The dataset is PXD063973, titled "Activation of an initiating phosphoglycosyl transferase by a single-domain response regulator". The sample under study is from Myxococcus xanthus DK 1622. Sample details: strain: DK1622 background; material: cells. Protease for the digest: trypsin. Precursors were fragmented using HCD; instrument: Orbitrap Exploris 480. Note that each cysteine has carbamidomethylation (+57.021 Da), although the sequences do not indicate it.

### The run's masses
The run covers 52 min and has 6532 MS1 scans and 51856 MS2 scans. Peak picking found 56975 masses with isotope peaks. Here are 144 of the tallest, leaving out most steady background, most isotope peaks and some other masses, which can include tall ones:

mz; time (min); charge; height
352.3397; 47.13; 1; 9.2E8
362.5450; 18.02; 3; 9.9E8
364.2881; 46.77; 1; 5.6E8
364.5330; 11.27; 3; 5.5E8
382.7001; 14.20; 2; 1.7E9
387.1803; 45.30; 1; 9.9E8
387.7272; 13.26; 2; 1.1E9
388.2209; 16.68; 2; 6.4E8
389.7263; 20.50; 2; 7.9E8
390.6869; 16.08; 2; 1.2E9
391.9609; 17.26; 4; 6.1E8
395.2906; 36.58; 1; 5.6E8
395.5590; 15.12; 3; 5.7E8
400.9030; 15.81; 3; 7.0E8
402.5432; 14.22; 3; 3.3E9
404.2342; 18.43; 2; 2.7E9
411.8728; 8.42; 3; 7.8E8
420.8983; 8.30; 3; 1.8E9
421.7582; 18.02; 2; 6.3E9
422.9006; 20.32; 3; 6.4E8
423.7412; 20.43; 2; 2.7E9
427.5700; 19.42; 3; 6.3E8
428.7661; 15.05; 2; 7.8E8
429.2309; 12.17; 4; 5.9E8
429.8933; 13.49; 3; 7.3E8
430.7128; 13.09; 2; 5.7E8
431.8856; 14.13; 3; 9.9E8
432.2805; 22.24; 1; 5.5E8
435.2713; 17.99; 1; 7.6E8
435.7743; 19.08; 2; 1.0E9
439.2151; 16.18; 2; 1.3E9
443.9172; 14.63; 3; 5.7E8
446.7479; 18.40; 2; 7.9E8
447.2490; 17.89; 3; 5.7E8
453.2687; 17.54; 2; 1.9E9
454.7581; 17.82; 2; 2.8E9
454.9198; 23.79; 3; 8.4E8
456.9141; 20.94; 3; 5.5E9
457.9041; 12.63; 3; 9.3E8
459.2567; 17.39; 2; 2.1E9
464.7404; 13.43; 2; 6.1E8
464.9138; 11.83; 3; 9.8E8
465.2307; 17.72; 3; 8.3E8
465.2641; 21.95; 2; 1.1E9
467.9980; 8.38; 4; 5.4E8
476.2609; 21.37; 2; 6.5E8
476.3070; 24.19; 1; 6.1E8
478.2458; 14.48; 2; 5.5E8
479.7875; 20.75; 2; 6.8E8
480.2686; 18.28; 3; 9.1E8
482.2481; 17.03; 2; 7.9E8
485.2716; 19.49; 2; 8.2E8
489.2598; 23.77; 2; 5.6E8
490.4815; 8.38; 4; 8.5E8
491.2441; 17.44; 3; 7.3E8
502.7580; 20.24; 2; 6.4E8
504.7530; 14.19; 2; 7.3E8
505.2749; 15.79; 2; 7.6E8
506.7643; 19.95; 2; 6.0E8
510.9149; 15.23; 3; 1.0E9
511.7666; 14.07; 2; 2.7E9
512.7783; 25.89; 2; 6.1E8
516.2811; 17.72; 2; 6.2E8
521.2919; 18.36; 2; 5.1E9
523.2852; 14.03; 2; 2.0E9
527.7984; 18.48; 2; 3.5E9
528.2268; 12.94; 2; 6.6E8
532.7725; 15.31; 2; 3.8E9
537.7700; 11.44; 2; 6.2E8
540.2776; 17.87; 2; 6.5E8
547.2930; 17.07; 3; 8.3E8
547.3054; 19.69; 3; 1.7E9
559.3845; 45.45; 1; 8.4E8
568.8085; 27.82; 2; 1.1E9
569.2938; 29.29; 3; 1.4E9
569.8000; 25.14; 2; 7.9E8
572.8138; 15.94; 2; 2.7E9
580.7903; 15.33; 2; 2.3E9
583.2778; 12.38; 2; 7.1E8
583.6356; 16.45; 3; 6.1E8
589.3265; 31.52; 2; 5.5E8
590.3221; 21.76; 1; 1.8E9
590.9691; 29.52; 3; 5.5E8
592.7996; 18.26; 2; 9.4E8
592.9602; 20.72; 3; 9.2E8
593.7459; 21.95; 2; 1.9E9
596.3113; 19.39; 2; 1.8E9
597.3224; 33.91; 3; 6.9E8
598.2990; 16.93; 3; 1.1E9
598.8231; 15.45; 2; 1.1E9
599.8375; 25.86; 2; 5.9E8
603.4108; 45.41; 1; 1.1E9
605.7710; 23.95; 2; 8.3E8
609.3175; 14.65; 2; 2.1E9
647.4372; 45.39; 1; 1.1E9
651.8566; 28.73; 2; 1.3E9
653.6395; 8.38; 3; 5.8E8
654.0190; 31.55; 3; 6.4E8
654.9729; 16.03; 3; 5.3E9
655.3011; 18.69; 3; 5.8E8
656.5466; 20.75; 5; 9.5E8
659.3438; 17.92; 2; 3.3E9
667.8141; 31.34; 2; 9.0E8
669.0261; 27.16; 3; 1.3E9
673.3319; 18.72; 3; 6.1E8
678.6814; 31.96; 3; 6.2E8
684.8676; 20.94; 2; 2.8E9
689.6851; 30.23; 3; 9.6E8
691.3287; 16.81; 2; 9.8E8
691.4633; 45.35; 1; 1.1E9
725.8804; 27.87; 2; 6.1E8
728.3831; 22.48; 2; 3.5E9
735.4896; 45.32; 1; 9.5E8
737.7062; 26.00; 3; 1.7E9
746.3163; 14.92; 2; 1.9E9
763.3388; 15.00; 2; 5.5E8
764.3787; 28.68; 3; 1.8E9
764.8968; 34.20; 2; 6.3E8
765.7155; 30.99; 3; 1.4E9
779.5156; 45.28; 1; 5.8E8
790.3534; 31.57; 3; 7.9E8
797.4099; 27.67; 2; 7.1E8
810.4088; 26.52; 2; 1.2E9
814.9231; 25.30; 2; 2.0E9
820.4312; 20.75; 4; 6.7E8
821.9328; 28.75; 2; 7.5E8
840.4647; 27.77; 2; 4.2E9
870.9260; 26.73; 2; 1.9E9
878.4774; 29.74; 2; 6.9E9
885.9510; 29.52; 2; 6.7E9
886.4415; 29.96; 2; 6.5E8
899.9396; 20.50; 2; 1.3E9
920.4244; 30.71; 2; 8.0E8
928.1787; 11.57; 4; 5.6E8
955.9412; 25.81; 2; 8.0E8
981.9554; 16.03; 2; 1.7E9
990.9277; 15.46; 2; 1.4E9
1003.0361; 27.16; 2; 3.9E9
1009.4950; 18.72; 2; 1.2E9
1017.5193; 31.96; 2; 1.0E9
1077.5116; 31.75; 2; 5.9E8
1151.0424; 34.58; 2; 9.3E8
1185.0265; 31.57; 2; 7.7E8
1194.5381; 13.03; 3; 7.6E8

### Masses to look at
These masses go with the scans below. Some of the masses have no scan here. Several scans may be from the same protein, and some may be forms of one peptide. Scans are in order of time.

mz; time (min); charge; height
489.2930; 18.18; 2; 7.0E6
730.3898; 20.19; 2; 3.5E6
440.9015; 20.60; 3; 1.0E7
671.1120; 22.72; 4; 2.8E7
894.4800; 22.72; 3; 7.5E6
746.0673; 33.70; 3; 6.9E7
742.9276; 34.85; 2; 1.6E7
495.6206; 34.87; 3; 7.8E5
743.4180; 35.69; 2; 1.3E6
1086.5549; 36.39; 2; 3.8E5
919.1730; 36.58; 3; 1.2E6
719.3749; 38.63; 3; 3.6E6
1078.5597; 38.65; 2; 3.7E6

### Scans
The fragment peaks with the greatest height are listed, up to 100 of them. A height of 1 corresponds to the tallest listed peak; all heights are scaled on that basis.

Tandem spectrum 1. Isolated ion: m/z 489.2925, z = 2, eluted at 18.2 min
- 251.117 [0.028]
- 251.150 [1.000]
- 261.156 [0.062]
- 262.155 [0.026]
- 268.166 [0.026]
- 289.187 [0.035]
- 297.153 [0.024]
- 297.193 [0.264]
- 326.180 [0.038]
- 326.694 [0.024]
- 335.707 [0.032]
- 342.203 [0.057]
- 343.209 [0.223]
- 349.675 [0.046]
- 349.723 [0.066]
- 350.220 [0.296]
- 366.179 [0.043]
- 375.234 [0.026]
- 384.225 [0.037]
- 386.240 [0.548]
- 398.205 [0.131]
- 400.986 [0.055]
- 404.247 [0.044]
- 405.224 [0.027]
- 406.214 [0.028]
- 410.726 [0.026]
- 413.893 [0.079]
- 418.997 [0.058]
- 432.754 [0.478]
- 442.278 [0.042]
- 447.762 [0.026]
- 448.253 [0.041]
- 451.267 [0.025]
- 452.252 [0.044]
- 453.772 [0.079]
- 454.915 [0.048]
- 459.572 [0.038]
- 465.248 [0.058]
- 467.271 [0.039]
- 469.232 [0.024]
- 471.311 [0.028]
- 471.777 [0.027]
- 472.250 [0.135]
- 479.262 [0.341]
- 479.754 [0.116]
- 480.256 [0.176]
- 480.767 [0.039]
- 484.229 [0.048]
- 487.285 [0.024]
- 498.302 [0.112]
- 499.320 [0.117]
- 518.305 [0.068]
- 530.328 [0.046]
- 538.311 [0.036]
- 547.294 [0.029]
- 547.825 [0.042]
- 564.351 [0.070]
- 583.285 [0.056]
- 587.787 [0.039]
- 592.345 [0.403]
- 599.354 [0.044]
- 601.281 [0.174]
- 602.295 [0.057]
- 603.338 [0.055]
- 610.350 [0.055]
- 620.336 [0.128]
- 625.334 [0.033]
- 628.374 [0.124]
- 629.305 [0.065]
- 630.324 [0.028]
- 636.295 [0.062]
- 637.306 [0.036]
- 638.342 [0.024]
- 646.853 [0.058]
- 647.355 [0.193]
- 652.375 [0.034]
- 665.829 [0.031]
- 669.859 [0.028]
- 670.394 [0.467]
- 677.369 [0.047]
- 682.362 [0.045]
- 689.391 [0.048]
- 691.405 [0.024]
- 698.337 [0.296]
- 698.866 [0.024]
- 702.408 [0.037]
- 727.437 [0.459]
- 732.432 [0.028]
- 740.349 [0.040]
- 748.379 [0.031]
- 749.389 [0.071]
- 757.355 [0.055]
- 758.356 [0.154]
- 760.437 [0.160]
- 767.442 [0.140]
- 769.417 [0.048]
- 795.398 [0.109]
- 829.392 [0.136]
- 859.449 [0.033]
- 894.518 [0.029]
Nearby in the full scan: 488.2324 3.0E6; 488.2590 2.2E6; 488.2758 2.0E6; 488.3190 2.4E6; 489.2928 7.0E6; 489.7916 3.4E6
Ion assignments: 289.187 = y3 | 386.240 = y4 | 499.320 = y5 | 628.374 = y6 | 727.437 = y7 | 432.754 = y8 2+ | 251.150 = b2 | 350.220 = b3 | 479.262 = b4 | 592.345 = b5 | 760.437 = b7 | 610.350 = y6-H2O | 451.267 = a4 | 564.351 = a5 | 297.193 = internal PAK | 342.203 = internal VEI | 366.179 = internal HVE
First choice: LHVEIPAKA
Est. probability: 99%
Source protein: GTPase Obg (obg, Q1DC95)

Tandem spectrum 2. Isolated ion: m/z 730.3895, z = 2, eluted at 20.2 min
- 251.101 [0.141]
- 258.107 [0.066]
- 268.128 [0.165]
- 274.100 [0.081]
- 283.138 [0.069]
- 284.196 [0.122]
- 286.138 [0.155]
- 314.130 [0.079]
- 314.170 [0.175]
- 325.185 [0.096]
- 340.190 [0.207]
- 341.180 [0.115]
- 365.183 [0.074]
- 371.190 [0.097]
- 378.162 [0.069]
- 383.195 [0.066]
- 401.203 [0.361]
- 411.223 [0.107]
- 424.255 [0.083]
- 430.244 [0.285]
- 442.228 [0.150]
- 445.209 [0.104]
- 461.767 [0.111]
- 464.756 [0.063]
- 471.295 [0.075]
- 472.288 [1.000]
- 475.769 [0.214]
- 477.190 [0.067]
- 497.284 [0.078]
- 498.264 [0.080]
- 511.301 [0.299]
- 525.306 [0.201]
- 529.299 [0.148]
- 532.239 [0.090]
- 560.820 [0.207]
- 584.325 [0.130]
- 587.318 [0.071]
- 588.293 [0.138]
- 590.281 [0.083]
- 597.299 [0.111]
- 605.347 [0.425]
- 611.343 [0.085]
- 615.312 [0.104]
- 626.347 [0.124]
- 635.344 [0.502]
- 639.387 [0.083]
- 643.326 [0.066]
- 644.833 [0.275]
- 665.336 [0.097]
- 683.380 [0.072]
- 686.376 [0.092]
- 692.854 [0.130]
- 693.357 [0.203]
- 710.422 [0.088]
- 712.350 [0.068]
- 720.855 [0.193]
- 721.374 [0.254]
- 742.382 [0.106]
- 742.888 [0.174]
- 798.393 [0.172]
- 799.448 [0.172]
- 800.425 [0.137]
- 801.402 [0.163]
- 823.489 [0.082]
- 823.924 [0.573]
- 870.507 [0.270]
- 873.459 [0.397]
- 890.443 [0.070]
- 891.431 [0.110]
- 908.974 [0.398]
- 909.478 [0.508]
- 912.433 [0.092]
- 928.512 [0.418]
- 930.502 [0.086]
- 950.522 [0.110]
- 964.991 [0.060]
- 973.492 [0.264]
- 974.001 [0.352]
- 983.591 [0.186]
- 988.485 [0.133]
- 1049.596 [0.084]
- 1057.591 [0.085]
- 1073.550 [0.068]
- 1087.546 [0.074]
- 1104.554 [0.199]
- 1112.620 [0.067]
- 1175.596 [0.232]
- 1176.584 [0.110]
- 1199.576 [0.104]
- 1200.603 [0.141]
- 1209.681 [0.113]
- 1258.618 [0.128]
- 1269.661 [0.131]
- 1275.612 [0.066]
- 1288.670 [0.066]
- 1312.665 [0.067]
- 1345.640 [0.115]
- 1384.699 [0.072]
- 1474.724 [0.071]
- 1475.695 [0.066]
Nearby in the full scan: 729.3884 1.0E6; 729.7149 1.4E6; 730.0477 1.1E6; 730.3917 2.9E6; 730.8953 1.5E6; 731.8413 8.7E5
Ion assignments: 870.507 = y9 | 983.591 = y10 | 1112.620 = y11 | 1209.681 = y12 | 605.347 = y12 2+ | 251.101 = b2 | 477.190 = b4 | 590.281 = b5 | 973.492 = b9 | 1200.603 = b11 | 721.374 = precursor-H2O 2+
First choice: YSPELASKPQVVAA
Est. probability: 40%
Source protein: GTPase Obg (obg, Q1DC95), if the peptide is right

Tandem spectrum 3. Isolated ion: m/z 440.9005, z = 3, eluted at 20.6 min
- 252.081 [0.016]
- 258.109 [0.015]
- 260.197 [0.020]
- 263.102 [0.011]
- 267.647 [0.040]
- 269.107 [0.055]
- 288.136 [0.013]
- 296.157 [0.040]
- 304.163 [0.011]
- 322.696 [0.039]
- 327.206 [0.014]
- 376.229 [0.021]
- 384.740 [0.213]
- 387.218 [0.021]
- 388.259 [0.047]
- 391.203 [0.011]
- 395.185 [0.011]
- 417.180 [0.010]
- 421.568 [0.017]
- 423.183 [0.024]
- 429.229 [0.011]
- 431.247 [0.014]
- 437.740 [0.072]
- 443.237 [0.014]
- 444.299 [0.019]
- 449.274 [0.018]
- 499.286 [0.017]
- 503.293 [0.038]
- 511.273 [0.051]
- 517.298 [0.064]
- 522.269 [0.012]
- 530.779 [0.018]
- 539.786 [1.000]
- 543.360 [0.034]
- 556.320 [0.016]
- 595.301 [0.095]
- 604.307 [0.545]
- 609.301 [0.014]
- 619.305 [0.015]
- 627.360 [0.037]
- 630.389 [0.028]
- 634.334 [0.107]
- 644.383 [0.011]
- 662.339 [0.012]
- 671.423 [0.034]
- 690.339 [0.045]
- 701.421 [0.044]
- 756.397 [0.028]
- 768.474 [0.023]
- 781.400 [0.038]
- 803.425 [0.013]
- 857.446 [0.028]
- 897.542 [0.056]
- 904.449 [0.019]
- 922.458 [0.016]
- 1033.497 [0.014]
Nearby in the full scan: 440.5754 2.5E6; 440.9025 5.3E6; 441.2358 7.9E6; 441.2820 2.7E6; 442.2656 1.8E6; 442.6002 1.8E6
Ion assignments: 304.163 = y2 | 644.383 = y5 | 322.696 = y5 2+ | 387.218 = y6 2+ | 437.740 = y7 2+ | 511.273 = y8 2+ | 539.786 = y9 2+ | 604.307 = y10 2+ | 443.237 = y3-NH3 | 556.320 = y4-NH3 | 627.360 = y5-NH3 | 756.397 = y6-NH3 | 857.446 = y7-NH3 | 429.229 = y7-NH3 2+ | 530.779 = y9-H2O 2+ | 595.301 = y10-H2O 2+
First choice: LEGFTEALRER
Est. probability: 99%
Source protein: GTPase Obg (obg, Q1DC95)

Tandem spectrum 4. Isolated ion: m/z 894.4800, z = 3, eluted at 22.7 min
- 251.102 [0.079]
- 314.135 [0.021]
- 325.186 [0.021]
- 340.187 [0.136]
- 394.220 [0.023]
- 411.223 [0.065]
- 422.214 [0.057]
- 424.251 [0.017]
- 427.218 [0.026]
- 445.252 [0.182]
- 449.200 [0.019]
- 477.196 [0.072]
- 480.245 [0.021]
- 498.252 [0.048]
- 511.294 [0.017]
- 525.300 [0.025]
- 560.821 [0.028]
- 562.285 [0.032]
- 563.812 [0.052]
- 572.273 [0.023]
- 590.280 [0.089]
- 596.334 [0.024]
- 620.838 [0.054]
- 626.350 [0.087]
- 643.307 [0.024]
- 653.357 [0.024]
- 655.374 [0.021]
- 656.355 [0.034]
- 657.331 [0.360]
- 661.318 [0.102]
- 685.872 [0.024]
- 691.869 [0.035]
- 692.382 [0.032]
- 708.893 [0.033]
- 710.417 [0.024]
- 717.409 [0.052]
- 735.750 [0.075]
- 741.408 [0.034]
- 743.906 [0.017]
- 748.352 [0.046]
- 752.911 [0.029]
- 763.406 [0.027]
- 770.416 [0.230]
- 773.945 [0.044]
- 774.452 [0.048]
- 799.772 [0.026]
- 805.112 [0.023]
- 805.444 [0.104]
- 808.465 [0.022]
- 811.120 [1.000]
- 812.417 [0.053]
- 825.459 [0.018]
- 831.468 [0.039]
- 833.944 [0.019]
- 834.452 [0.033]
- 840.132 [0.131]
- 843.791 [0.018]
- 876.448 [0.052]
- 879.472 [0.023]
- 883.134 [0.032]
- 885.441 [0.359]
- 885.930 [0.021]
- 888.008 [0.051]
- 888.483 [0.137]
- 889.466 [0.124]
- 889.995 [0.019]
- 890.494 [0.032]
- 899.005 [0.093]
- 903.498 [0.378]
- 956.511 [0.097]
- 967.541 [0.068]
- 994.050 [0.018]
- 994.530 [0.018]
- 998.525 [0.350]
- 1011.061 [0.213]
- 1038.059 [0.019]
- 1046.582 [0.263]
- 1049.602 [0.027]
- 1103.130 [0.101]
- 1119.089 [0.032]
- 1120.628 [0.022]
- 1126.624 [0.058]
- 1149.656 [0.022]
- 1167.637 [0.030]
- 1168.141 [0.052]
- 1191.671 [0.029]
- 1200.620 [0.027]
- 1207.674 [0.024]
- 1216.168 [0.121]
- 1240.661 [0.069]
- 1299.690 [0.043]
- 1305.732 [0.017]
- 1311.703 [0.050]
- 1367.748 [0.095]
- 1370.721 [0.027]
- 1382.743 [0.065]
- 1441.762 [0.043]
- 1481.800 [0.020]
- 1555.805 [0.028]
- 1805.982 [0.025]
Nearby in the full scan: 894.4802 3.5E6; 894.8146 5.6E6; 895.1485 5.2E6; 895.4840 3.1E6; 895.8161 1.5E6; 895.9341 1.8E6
Ion assignments: 445.252 = y4 | 657.331 = y6 | 770.416 = y7 | 885.441 = y8 | 998.525 = y9 | 1126.624 = y10 | 563.812 = y10 2+ | 1240.661 = y11 | 620.838 = y11 2+ | 1311.703 = y12 | 656.355 = y12 2+ | 1382.743 = y13 | 691.869 = y13 2+ | 1481.800 = y14 | 741.408 = y14 2+ | 1805.982 = y17 | 903.498 = y17 2+ | 967.541 = y18 2+ | 1011.061 = y19 2+ | 1046.582 = y20 2+ | 1103.130 = y21 2+ | 1167.637 = y22 2+ | 1216.168 = y23 2+ | 251.102 = b2 | 477.196 = b4 | 590.280 = b5 | 661.318 = b6 | 748.352 = b7 | 876.448 = b8 | 1200.620 = b11 | 1299.690 = b12 | 1370.721 = b13 | 685.872 = b13 2+ | 1441.762 = b14 | 1555.805 = b15 | 899.005 = b17 2+ | 956.511 = b18 2+ | 1119.089 = b21 2+ | 1038.059 = y20-NH3 2+ | 572.273 = b5-H2O | 643.307 = b6-H2O | 833.944 = b16-NH3 2+ | 889.995 = b17-H2O 2+ | 890.494 = b17-NH3 2+ | 449.200 = a4 | 562.285 = a5 | 888.483 = precursor-H2O 3+ | 314.135 = internal SPE | 325.186 = internal PQV | 340.187 = internal PEL | 411.223 = internal PELA | 424.251 = internal PQVV | 427.218 = internal SPEL | 498.252 = internal PELAS | 626.350 = internal PELASK | 834.452 = b16-NH3 2+ iso1 | 1168.141 = y22 2+ iso1
First choice: YSPELASKPQVVAANKLDLPDAQAR
Est. probability: 99%
Source protein: GTPase Obg (obg, Q1DC95)

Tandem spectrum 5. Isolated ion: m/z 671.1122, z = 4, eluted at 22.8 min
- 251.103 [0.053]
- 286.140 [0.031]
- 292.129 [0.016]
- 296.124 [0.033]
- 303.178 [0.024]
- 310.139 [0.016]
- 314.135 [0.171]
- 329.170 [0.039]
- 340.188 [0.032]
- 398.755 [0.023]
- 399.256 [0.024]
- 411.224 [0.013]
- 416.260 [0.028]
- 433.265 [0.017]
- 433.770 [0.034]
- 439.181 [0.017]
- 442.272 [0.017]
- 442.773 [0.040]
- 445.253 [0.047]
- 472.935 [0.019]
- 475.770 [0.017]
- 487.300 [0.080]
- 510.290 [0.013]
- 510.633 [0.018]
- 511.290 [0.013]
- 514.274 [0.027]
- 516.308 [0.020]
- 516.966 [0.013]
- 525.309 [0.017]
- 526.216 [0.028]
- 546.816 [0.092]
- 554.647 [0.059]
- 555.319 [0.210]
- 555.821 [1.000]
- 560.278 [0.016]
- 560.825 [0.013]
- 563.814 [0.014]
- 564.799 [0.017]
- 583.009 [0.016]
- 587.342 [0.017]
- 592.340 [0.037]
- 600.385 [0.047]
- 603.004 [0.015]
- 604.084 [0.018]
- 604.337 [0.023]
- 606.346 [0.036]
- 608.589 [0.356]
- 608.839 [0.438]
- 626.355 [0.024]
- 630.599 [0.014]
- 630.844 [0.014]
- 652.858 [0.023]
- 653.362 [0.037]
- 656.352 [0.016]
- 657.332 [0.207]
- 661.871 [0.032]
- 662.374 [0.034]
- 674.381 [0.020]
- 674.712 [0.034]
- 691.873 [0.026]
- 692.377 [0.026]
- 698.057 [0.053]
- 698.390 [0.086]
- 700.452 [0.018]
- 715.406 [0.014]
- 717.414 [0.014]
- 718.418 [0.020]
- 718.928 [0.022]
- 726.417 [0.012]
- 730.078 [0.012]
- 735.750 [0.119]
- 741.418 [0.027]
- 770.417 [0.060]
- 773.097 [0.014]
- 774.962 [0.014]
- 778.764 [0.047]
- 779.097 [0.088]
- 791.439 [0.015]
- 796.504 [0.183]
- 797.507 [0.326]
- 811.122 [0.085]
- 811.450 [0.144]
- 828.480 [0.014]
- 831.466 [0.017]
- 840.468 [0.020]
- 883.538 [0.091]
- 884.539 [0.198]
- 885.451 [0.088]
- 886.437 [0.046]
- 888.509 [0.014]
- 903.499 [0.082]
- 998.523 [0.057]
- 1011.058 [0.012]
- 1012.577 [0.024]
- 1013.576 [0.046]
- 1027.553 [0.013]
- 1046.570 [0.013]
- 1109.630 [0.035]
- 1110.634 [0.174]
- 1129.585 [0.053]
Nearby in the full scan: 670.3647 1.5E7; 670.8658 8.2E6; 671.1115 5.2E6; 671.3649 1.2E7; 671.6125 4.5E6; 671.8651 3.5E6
The same neutral mass as scan 4, in a different charge state and at about the same time. Recurring here: scan 4's y9, y10 2+, y12 2+, y13 2+, y14 2+, y17 2+, y19 2+ and y20 2+.
Ion assignments: 445.253 = y4 | 560.278 = y5 | 657.332 = y6 | 329.170 = y6 2+ | 770.417 = y7 | 885.451 = y8 | 998.523 = y9 | 563.814 = y10 2+ | 656.352 = y12 2+ | 691.873 = y13 2+ | 741.418 = y14 2+ | 903.499 = y17 2+ | 1011.058 = y19 2+ | 674.381 = y19 3+ | 1046.570 = y20 2+ | 698.057 = y20 3+ | 735.750 = y21 3+ | 778.764 = y22 3+ | 811.122 = y23 3+ | 608.589 = y23 4+ | 251.103 = b2 | 608.839 = y23 4+ iso1 | 674.712 = y19 3+ iso1 | 692.377 = y13 2+ iso1 | 698.390 = y20 3+ iso1 | 779.097 = y22 3+ iso1 | 811.450 = y23 3+ iso1
First choice: YSPELASKPQVVAANKLDLPDAQAR
Est. probability: 99%
Source protein: GTPase Obg (obg, Q1DC95)
Probable co-eluting peptide: ETPESPVIALQR [z=2] - 303.178 = y2 | 416.260 = y3 | 487.300 = y4 | 600.385 = y5 | 796.504 = y7 | 883.538 = y8 | 1012.577 = y9 | 1109.630 = y10

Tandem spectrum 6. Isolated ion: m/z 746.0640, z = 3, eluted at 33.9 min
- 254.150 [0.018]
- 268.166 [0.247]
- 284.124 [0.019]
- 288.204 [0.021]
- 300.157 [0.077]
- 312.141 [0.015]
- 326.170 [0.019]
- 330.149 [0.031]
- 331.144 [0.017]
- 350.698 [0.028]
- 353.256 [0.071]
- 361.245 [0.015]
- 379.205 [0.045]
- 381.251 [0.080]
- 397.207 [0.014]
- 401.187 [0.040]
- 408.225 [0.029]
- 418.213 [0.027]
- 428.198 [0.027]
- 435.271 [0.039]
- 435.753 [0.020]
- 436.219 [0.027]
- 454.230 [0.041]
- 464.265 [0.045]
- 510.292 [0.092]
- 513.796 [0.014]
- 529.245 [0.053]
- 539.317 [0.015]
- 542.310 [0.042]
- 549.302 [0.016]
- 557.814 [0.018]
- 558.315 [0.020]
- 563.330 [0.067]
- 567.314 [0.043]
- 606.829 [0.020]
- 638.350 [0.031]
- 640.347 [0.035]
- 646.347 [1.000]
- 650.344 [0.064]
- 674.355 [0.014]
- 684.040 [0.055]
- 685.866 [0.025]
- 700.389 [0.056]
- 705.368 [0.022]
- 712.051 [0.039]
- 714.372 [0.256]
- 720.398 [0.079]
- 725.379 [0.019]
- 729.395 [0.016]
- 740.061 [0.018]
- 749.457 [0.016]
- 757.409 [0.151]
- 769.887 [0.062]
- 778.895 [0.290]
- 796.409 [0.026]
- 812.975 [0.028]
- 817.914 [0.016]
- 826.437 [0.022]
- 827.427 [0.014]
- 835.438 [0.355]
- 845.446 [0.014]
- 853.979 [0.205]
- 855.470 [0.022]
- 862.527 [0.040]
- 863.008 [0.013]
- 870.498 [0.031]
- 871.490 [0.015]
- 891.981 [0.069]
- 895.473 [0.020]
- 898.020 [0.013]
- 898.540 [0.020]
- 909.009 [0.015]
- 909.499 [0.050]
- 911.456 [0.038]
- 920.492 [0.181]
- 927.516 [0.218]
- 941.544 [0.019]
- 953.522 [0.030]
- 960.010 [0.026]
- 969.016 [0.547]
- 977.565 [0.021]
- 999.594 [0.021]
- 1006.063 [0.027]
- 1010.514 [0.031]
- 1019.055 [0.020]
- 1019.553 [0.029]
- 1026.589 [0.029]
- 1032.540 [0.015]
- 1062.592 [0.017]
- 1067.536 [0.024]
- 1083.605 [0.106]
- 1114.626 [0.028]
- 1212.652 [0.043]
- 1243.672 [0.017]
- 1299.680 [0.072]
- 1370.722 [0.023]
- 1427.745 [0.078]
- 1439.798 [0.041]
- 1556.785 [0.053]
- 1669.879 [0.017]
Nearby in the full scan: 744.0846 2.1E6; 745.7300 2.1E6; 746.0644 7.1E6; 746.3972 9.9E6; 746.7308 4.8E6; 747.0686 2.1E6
Ion assignments: 288.204 = y2 | 435.271 = y3 | 563.330 = y4 | 700.389 = y5 | 350.698 = y5 2+ | 757.409 = y6 | 379.205 = y6 2+ | 870.498 = y7 | 435.753 = y7 2+ | 927.516 = y8 | 464.265 = y8 2+ | 1026.589 = y9 | 513.796 = y9 2+ | 1083.605 = y10 | 542.310 = y10 2+ | 1212.652 = y11 | 606.829 = y11 2+ | 1299.680 = y12 | 650.344 = y12 2+ | 1370.722 = y13 | 685.866 = y13 2+ | 1427.745 = y14 | 714.372 = y14 2+ | 1556.785 = y15 | 778.895 = y15 2+ | 1669.879 = y16 | 835.438 = y16 2+ | 891.981 = y17 2+ | 920.492 = y18 2+ | 969.016 = y19 2+ | 646.347 = y19 3+ | 684.040 = y20 3+ | 300.157 = b3 | 397.207 = b4 | 454.230 = b5 | 567.314 = b6 | 705.368 = y14-H2O 2+ | 769.887 = y15-H2O 2+ | 826.437 = y16-H2O 2+ | 960.010 = y19-H2O 2+ | 436.219 = b5-H2O | 549.302 = b6-H2O | 539.317 = a6 | 740.061 = precursor-H2O 3+ | 268.166 = internal IPG | 326.170 = internal DIP | 381.251 = internal IPGI | 510.292 = internal PGIIE
First choice: ADIPGIIEGASEGVGLGHQFLR
Est. probability: 99%
Source protein: GTPase Obg (obg, Q1DC95)

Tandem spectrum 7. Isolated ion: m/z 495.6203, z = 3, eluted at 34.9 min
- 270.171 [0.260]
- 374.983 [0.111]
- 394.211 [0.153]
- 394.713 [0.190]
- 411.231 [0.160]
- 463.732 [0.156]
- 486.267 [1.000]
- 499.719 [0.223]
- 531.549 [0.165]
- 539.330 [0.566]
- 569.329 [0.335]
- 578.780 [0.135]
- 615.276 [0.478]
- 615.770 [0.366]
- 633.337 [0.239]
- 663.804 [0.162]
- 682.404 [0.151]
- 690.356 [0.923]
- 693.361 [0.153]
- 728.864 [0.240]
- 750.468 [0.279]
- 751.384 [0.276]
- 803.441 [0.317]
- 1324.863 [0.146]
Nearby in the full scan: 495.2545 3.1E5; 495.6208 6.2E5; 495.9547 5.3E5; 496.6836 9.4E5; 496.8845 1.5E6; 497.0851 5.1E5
Ion assignments: 486.267 = y5 | 633.337 = y6 | 690.356 = y7 | 803.441 = y8 | 569.329 = b6
First choice: LLADVGLLGFPNAGK
Est. probability: 90%
Source protein: GTPase Obg (obg, Q1DC95)

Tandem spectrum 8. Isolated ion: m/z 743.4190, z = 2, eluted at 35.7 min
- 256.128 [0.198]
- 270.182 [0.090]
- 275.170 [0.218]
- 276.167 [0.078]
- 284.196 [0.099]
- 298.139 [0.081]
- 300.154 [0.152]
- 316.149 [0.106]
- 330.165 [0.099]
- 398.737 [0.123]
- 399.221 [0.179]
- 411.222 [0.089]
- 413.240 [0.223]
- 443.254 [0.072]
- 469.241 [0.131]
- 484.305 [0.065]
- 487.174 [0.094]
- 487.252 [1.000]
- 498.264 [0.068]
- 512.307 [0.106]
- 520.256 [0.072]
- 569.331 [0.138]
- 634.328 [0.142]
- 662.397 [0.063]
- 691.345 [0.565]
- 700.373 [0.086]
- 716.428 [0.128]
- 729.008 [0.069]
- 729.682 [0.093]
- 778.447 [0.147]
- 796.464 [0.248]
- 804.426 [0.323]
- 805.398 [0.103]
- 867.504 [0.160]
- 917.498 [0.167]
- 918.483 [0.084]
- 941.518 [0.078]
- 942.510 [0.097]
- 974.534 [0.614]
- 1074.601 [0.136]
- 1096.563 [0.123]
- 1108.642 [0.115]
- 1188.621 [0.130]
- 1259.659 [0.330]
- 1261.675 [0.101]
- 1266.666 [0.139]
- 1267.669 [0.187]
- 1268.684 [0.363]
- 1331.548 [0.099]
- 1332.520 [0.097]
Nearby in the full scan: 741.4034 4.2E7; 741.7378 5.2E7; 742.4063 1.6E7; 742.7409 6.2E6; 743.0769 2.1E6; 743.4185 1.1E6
Relative to scan 7, this peptide measures about 0.98 Da heavier. The peaks in common include scan 7's b6. Moved by the same mass: that scan's y5 to 487.252, y6 to 634.328, y7 to 691.345, y8 to 804.426.
Ion assignments: 275.170 = y3 | 487.252 = y5 | 634.328 = y6 | 691.345 = y7 | 804.426 = y8 | 917.498 = y9 | 974.534 = y10 | 1188.621 = y12 | 1259.659 = y13 | 413.240 = b4 | 512.307 = b5 | 569.331 = b6 | 270.182 = internal VGL | 284.196 = internal GLL | 300.154 = internal LAD | 399.221 = internal LADV
First choice: LLADVGLLGFPN(deam)AGK
Est. probability: 98%
Source protein: GTPase Obg (obg, Q1DC95)

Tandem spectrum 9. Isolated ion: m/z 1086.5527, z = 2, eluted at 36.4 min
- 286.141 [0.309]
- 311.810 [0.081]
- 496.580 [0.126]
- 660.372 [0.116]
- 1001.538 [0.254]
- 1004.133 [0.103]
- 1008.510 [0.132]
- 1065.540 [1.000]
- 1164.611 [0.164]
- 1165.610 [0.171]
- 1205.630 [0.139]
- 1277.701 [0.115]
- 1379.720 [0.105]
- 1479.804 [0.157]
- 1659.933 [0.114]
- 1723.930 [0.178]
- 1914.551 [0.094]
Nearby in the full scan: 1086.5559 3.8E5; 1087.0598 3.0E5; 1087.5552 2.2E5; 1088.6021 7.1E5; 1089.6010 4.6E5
Ion assignments: 1065.540 = y9 | 1164.611 = y10 | 1277.701 = y11 | 1479.804 = y13 | 1723.930 = y15 | 286.141 = b3 | 1008.510 = b9 | 1165.610 = y10 iso1
First choice: VADYPFTTLVPNLGM(ox)VQYK
Est. probability: 90%
Source protein: GTPase Obg (obg, Q1DC95)

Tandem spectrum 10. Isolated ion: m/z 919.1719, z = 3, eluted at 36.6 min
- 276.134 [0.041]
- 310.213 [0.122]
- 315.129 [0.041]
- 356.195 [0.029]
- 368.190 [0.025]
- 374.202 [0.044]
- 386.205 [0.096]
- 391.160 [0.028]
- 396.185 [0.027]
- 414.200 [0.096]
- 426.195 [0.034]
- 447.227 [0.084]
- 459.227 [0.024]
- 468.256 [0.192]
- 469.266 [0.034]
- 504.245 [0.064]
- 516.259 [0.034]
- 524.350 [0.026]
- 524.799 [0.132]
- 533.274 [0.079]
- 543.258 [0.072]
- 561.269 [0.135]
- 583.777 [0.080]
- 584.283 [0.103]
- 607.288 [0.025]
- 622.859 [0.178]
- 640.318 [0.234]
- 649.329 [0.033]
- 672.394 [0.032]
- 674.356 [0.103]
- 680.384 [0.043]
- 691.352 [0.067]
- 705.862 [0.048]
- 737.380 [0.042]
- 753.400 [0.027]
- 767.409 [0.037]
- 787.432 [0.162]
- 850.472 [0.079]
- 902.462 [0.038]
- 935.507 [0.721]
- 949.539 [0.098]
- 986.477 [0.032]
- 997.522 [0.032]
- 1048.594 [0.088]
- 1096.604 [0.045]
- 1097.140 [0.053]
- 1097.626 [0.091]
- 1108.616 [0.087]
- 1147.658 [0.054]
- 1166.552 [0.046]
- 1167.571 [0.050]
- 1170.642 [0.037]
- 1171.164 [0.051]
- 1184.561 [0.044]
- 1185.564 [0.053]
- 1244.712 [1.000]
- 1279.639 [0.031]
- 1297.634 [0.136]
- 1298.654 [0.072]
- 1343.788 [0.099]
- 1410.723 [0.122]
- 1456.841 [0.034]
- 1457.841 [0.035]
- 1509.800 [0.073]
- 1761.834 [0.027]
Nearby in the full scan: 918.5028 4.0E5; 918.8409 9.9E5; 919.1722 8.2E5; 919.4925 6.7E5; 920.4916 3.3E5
Ion assignments: 680.384 = y6 | 767.409 = y7 | 935.507 = y9 | 468.256 = y9 2+ | 1048.594 = y10 | 524.799 = y10 2+ | 1147.658 = y11 | 1244.712 = y12 | 622.859 = y12 2+ | 1343.788 = y13 | 672.394 = y13 2+ | 1456.841 = y14 | 1097.140 = y21 2+ | 1170.642 = y22 2+ | 315.129 = b4 | 414.200 = b5 | 561.269 = b6 | 986.477 = b10 | 1184.561 = b12 | 1297.634 = b13 | 1410.723 = b14 | 1509.800 = b15 | 396.185 = b5-H2O | 543.258 = b6-H2O | 640.318 = b7-H2O | 1166.552 = b12-H2O | 1279.639 = b13-H2O | 386.205 = a5 | 533.274 = a6 | 310.213 = internal LVP | 459.227 = internal FPVD | 1185.564 = b12 iso1 | 1457.841 = y14 iso1
First choice: AGEGVFPVDNPTLLVPVLPASPHTVAR picked at isotope +2
Est. probability: 99%
Source protein: Uncharacterized protein (MXAN_2346, Q1D9V7)

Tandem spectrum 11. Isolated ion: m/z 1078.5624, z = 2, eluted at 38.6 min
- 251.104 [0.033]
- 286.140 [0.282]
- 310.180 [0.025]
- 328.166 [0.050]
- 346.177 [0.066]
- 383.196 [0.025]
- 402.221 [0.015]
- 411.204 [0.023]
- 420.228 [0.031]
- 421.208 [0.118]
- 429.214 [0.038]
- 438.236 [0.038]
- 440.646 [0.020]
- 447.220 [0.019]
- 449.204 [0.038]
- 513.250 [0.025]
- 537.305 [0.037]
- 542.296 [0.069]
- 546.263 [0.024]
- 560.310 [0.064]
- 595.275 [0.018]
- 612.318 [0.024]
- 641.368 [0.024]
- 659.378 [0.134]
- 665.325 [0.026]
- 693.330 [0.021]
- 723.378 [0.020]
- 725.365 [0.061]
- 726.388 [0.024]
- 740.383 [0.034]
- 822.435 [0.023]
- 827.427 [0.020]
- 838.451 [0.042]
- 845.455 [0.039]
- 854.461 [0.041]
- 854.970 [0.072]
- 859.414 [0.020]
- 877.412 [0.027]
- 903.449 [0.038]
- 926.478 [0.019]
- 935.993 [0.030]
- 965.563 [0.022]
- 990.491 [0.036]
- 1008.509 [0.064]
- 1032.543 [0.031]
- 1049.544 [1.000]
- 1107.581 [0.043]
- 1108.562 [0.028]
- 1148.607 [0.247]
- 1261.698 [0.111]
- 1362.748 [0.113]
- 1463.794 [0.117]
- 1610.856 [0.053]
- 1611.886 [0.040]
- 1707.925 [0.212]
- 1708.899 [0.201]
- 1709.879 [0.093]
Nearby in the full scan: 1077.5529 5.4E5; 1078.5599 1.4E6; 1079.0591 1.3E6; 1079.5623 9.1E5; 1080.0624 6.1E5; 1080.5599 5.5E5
Against scan 9, this peptide measures about 15.98 Da lighter. Recurring here: that scan's b3 and b9. Shifted by that mass: scan 9's y9 to 1049.544, y10 to 1148.607, y11 to 1261.698, y13 to 1463.794, y15 to 1707.925.
Ion assignments: 310.180 = y2 | 438.236 = y3 | 537.305 = y4 | 725.365 = y6 | 838.451 = y7 | 1049.544 = y9 | 1148.607 = y10 | 1261.698 = y11 | 1362.748 = y12 | 1463.794 = y13 | 1610.856 = y14 | 1707.925 = y15 | 854.461 = y15 2+ | 935.993 = y16 2+ | 286.140 = b3 | 449.204 = b4 | 546.263 = b5 | 693.330 = b6 | 1008.509 = b9 | 1107.581 = b10 | 420.228 = y3-H2O | 421.208 = y3-NH3 | 845.455 = y15-H2O 2+ | 877.412 = b8-H2O | 990.491 = b9-H2O | 328.166 = internal PFT-H2O | 346.177 = internal PFT | 513.250 = internal PNLGM | 560.310 = internal PFTTL | 612.318 = internal PNLGMV | 659.378 = internal PFTTLV | 854.970 = y15 2+ iso1
First choice: VADYPFTTLVPNLGMVQYK
Est. probability: 99%
Source protein: GTPase Obg (obg, Q1DC95)

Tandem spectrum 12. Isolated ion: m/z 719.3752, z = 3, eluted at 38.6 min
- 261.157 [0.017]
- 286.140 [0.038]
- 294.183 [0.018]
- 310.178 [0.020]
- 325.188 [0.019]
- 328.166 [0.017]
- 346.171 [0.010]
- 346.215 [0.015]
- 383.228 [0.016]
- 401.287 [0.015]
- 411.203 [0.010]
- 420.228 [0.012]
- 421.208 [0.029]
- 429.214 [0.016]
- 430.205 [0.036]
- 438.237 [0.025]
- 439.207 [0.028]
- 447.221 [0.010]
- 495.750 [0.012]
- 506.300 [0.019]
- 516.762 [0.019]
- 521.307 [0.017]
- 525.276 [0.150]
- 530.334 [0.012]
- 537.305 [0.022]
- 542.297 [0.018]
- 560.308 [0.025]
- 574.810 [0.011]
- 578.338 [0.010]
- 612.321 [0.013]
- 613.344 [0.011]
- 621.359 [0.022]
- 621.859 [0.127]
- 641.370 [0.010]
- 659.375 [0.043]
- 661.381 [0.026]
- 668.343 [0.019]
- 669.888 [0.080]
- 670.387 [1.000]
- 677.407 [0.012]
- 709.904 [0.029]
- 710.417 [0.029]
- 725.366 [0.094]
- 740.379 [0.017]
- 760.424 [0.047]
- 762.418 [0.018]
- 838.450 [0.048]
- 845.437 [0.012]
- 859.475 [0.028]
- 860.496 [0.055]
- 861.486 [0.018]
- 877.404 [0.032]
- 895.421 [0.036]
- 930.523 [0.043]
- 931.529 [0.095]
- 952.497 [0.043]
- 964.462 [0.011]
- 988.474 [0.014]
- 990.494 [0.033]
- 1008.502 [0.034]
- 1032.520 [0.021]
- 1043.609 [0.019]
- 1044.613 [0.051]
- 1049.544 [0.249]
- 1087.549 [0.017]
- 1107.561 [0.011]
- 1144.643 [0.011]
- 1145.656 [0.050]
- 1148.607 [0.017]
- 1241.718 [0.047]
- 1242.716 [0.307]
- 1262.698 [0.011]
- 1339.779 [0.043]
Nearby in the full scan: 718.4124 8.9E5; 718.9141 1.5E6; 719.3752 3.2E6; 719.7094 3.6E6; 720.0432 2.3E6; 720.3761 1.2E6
The same neutral mass as scan 11, at another charge and at about the same time. Shared peaks include scan 11's b10, y2, y3, y4, y6, y7, y9 and y10.
Ion assignments: 310.178 = y2 | 438.237 = y3 | 537.305 = y4 | 668.343 = y5 | 725.366 = y6 | 838.450 = y7 | 952.497 = y8 | 1049.544 = y9 | 525.276 = y9 2+ | 1148.607 = y10 | 574.810 = y10 2+ | 286.140 = b3 | 895.421 = b8 | 1008.502 = b9 | 1107.561 = b10 | 421.208 = y3-NH3 | 1032.520 = y9-NH3 | 516.762 = y9-NH3 2+ | 877.404 = b8-H2O | 990.494 = b9-H2O | 325.188 = internal PNL | 447.221 = internal PFTT | 560.308 = internal PFTTL | 612.321 = internal PNLGMV | 659.375 = internal PFTTLV
First choice: VADYPFTTLVPNLGMVQYK
Est. probability: 99%
Source protein: GTPase Obg (obg, Q1DC95)

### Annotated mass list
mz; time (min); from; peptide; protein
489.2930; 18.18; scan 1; LHVEIPAKA; obg
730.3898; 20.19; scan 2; YSPELASKPQVVAA (only a guess); obg, if the peptide is right
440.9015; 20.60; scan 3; LEGFTEALRER; obg
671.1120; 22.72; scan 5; YSPELASKPQVVAANKLDLPDAQAR; obg
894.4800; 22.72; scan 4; YSPELASKPQVVAANKLDLPDAQAR; obg
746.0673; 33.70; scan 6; ADIPGIIEGASEGVGLGHQFLR; obg
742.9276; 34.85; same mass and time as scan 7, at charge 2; LLADVGLLGFPNAGK; obg
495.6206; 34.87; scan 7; LLADVGLLGFPNAGK; obg
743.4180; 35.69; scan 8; LLADVGLLGFPN(deam)AGK; obg
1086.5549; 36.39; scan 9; VADYPFTTLVPNLGM(ox)VQYK; obg
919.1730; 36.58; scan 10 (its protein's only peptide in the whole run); AGEGVFPVDNPTLLVPVLPASPHTVAR picked at isotope +2; Uncharacterized protein (Q1D9V7) (rests on one peptide)
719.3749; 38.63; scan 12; VADYPFTTLVPNLGMVQYK; obg
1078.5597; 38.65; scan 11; VADYPFTTLVPNLGMVQYK; obg

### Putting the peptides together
- Scans 1, 3, 4, 5, 6, 7, 8, 9, 11 and 12: 6 peptides of GTPase Obg (obg, Q1DC95). These scans cover residues 158-172, 186-204, 212-233, 270-305 and 339-347 of its 485 residues. Scan 2 may belong here too.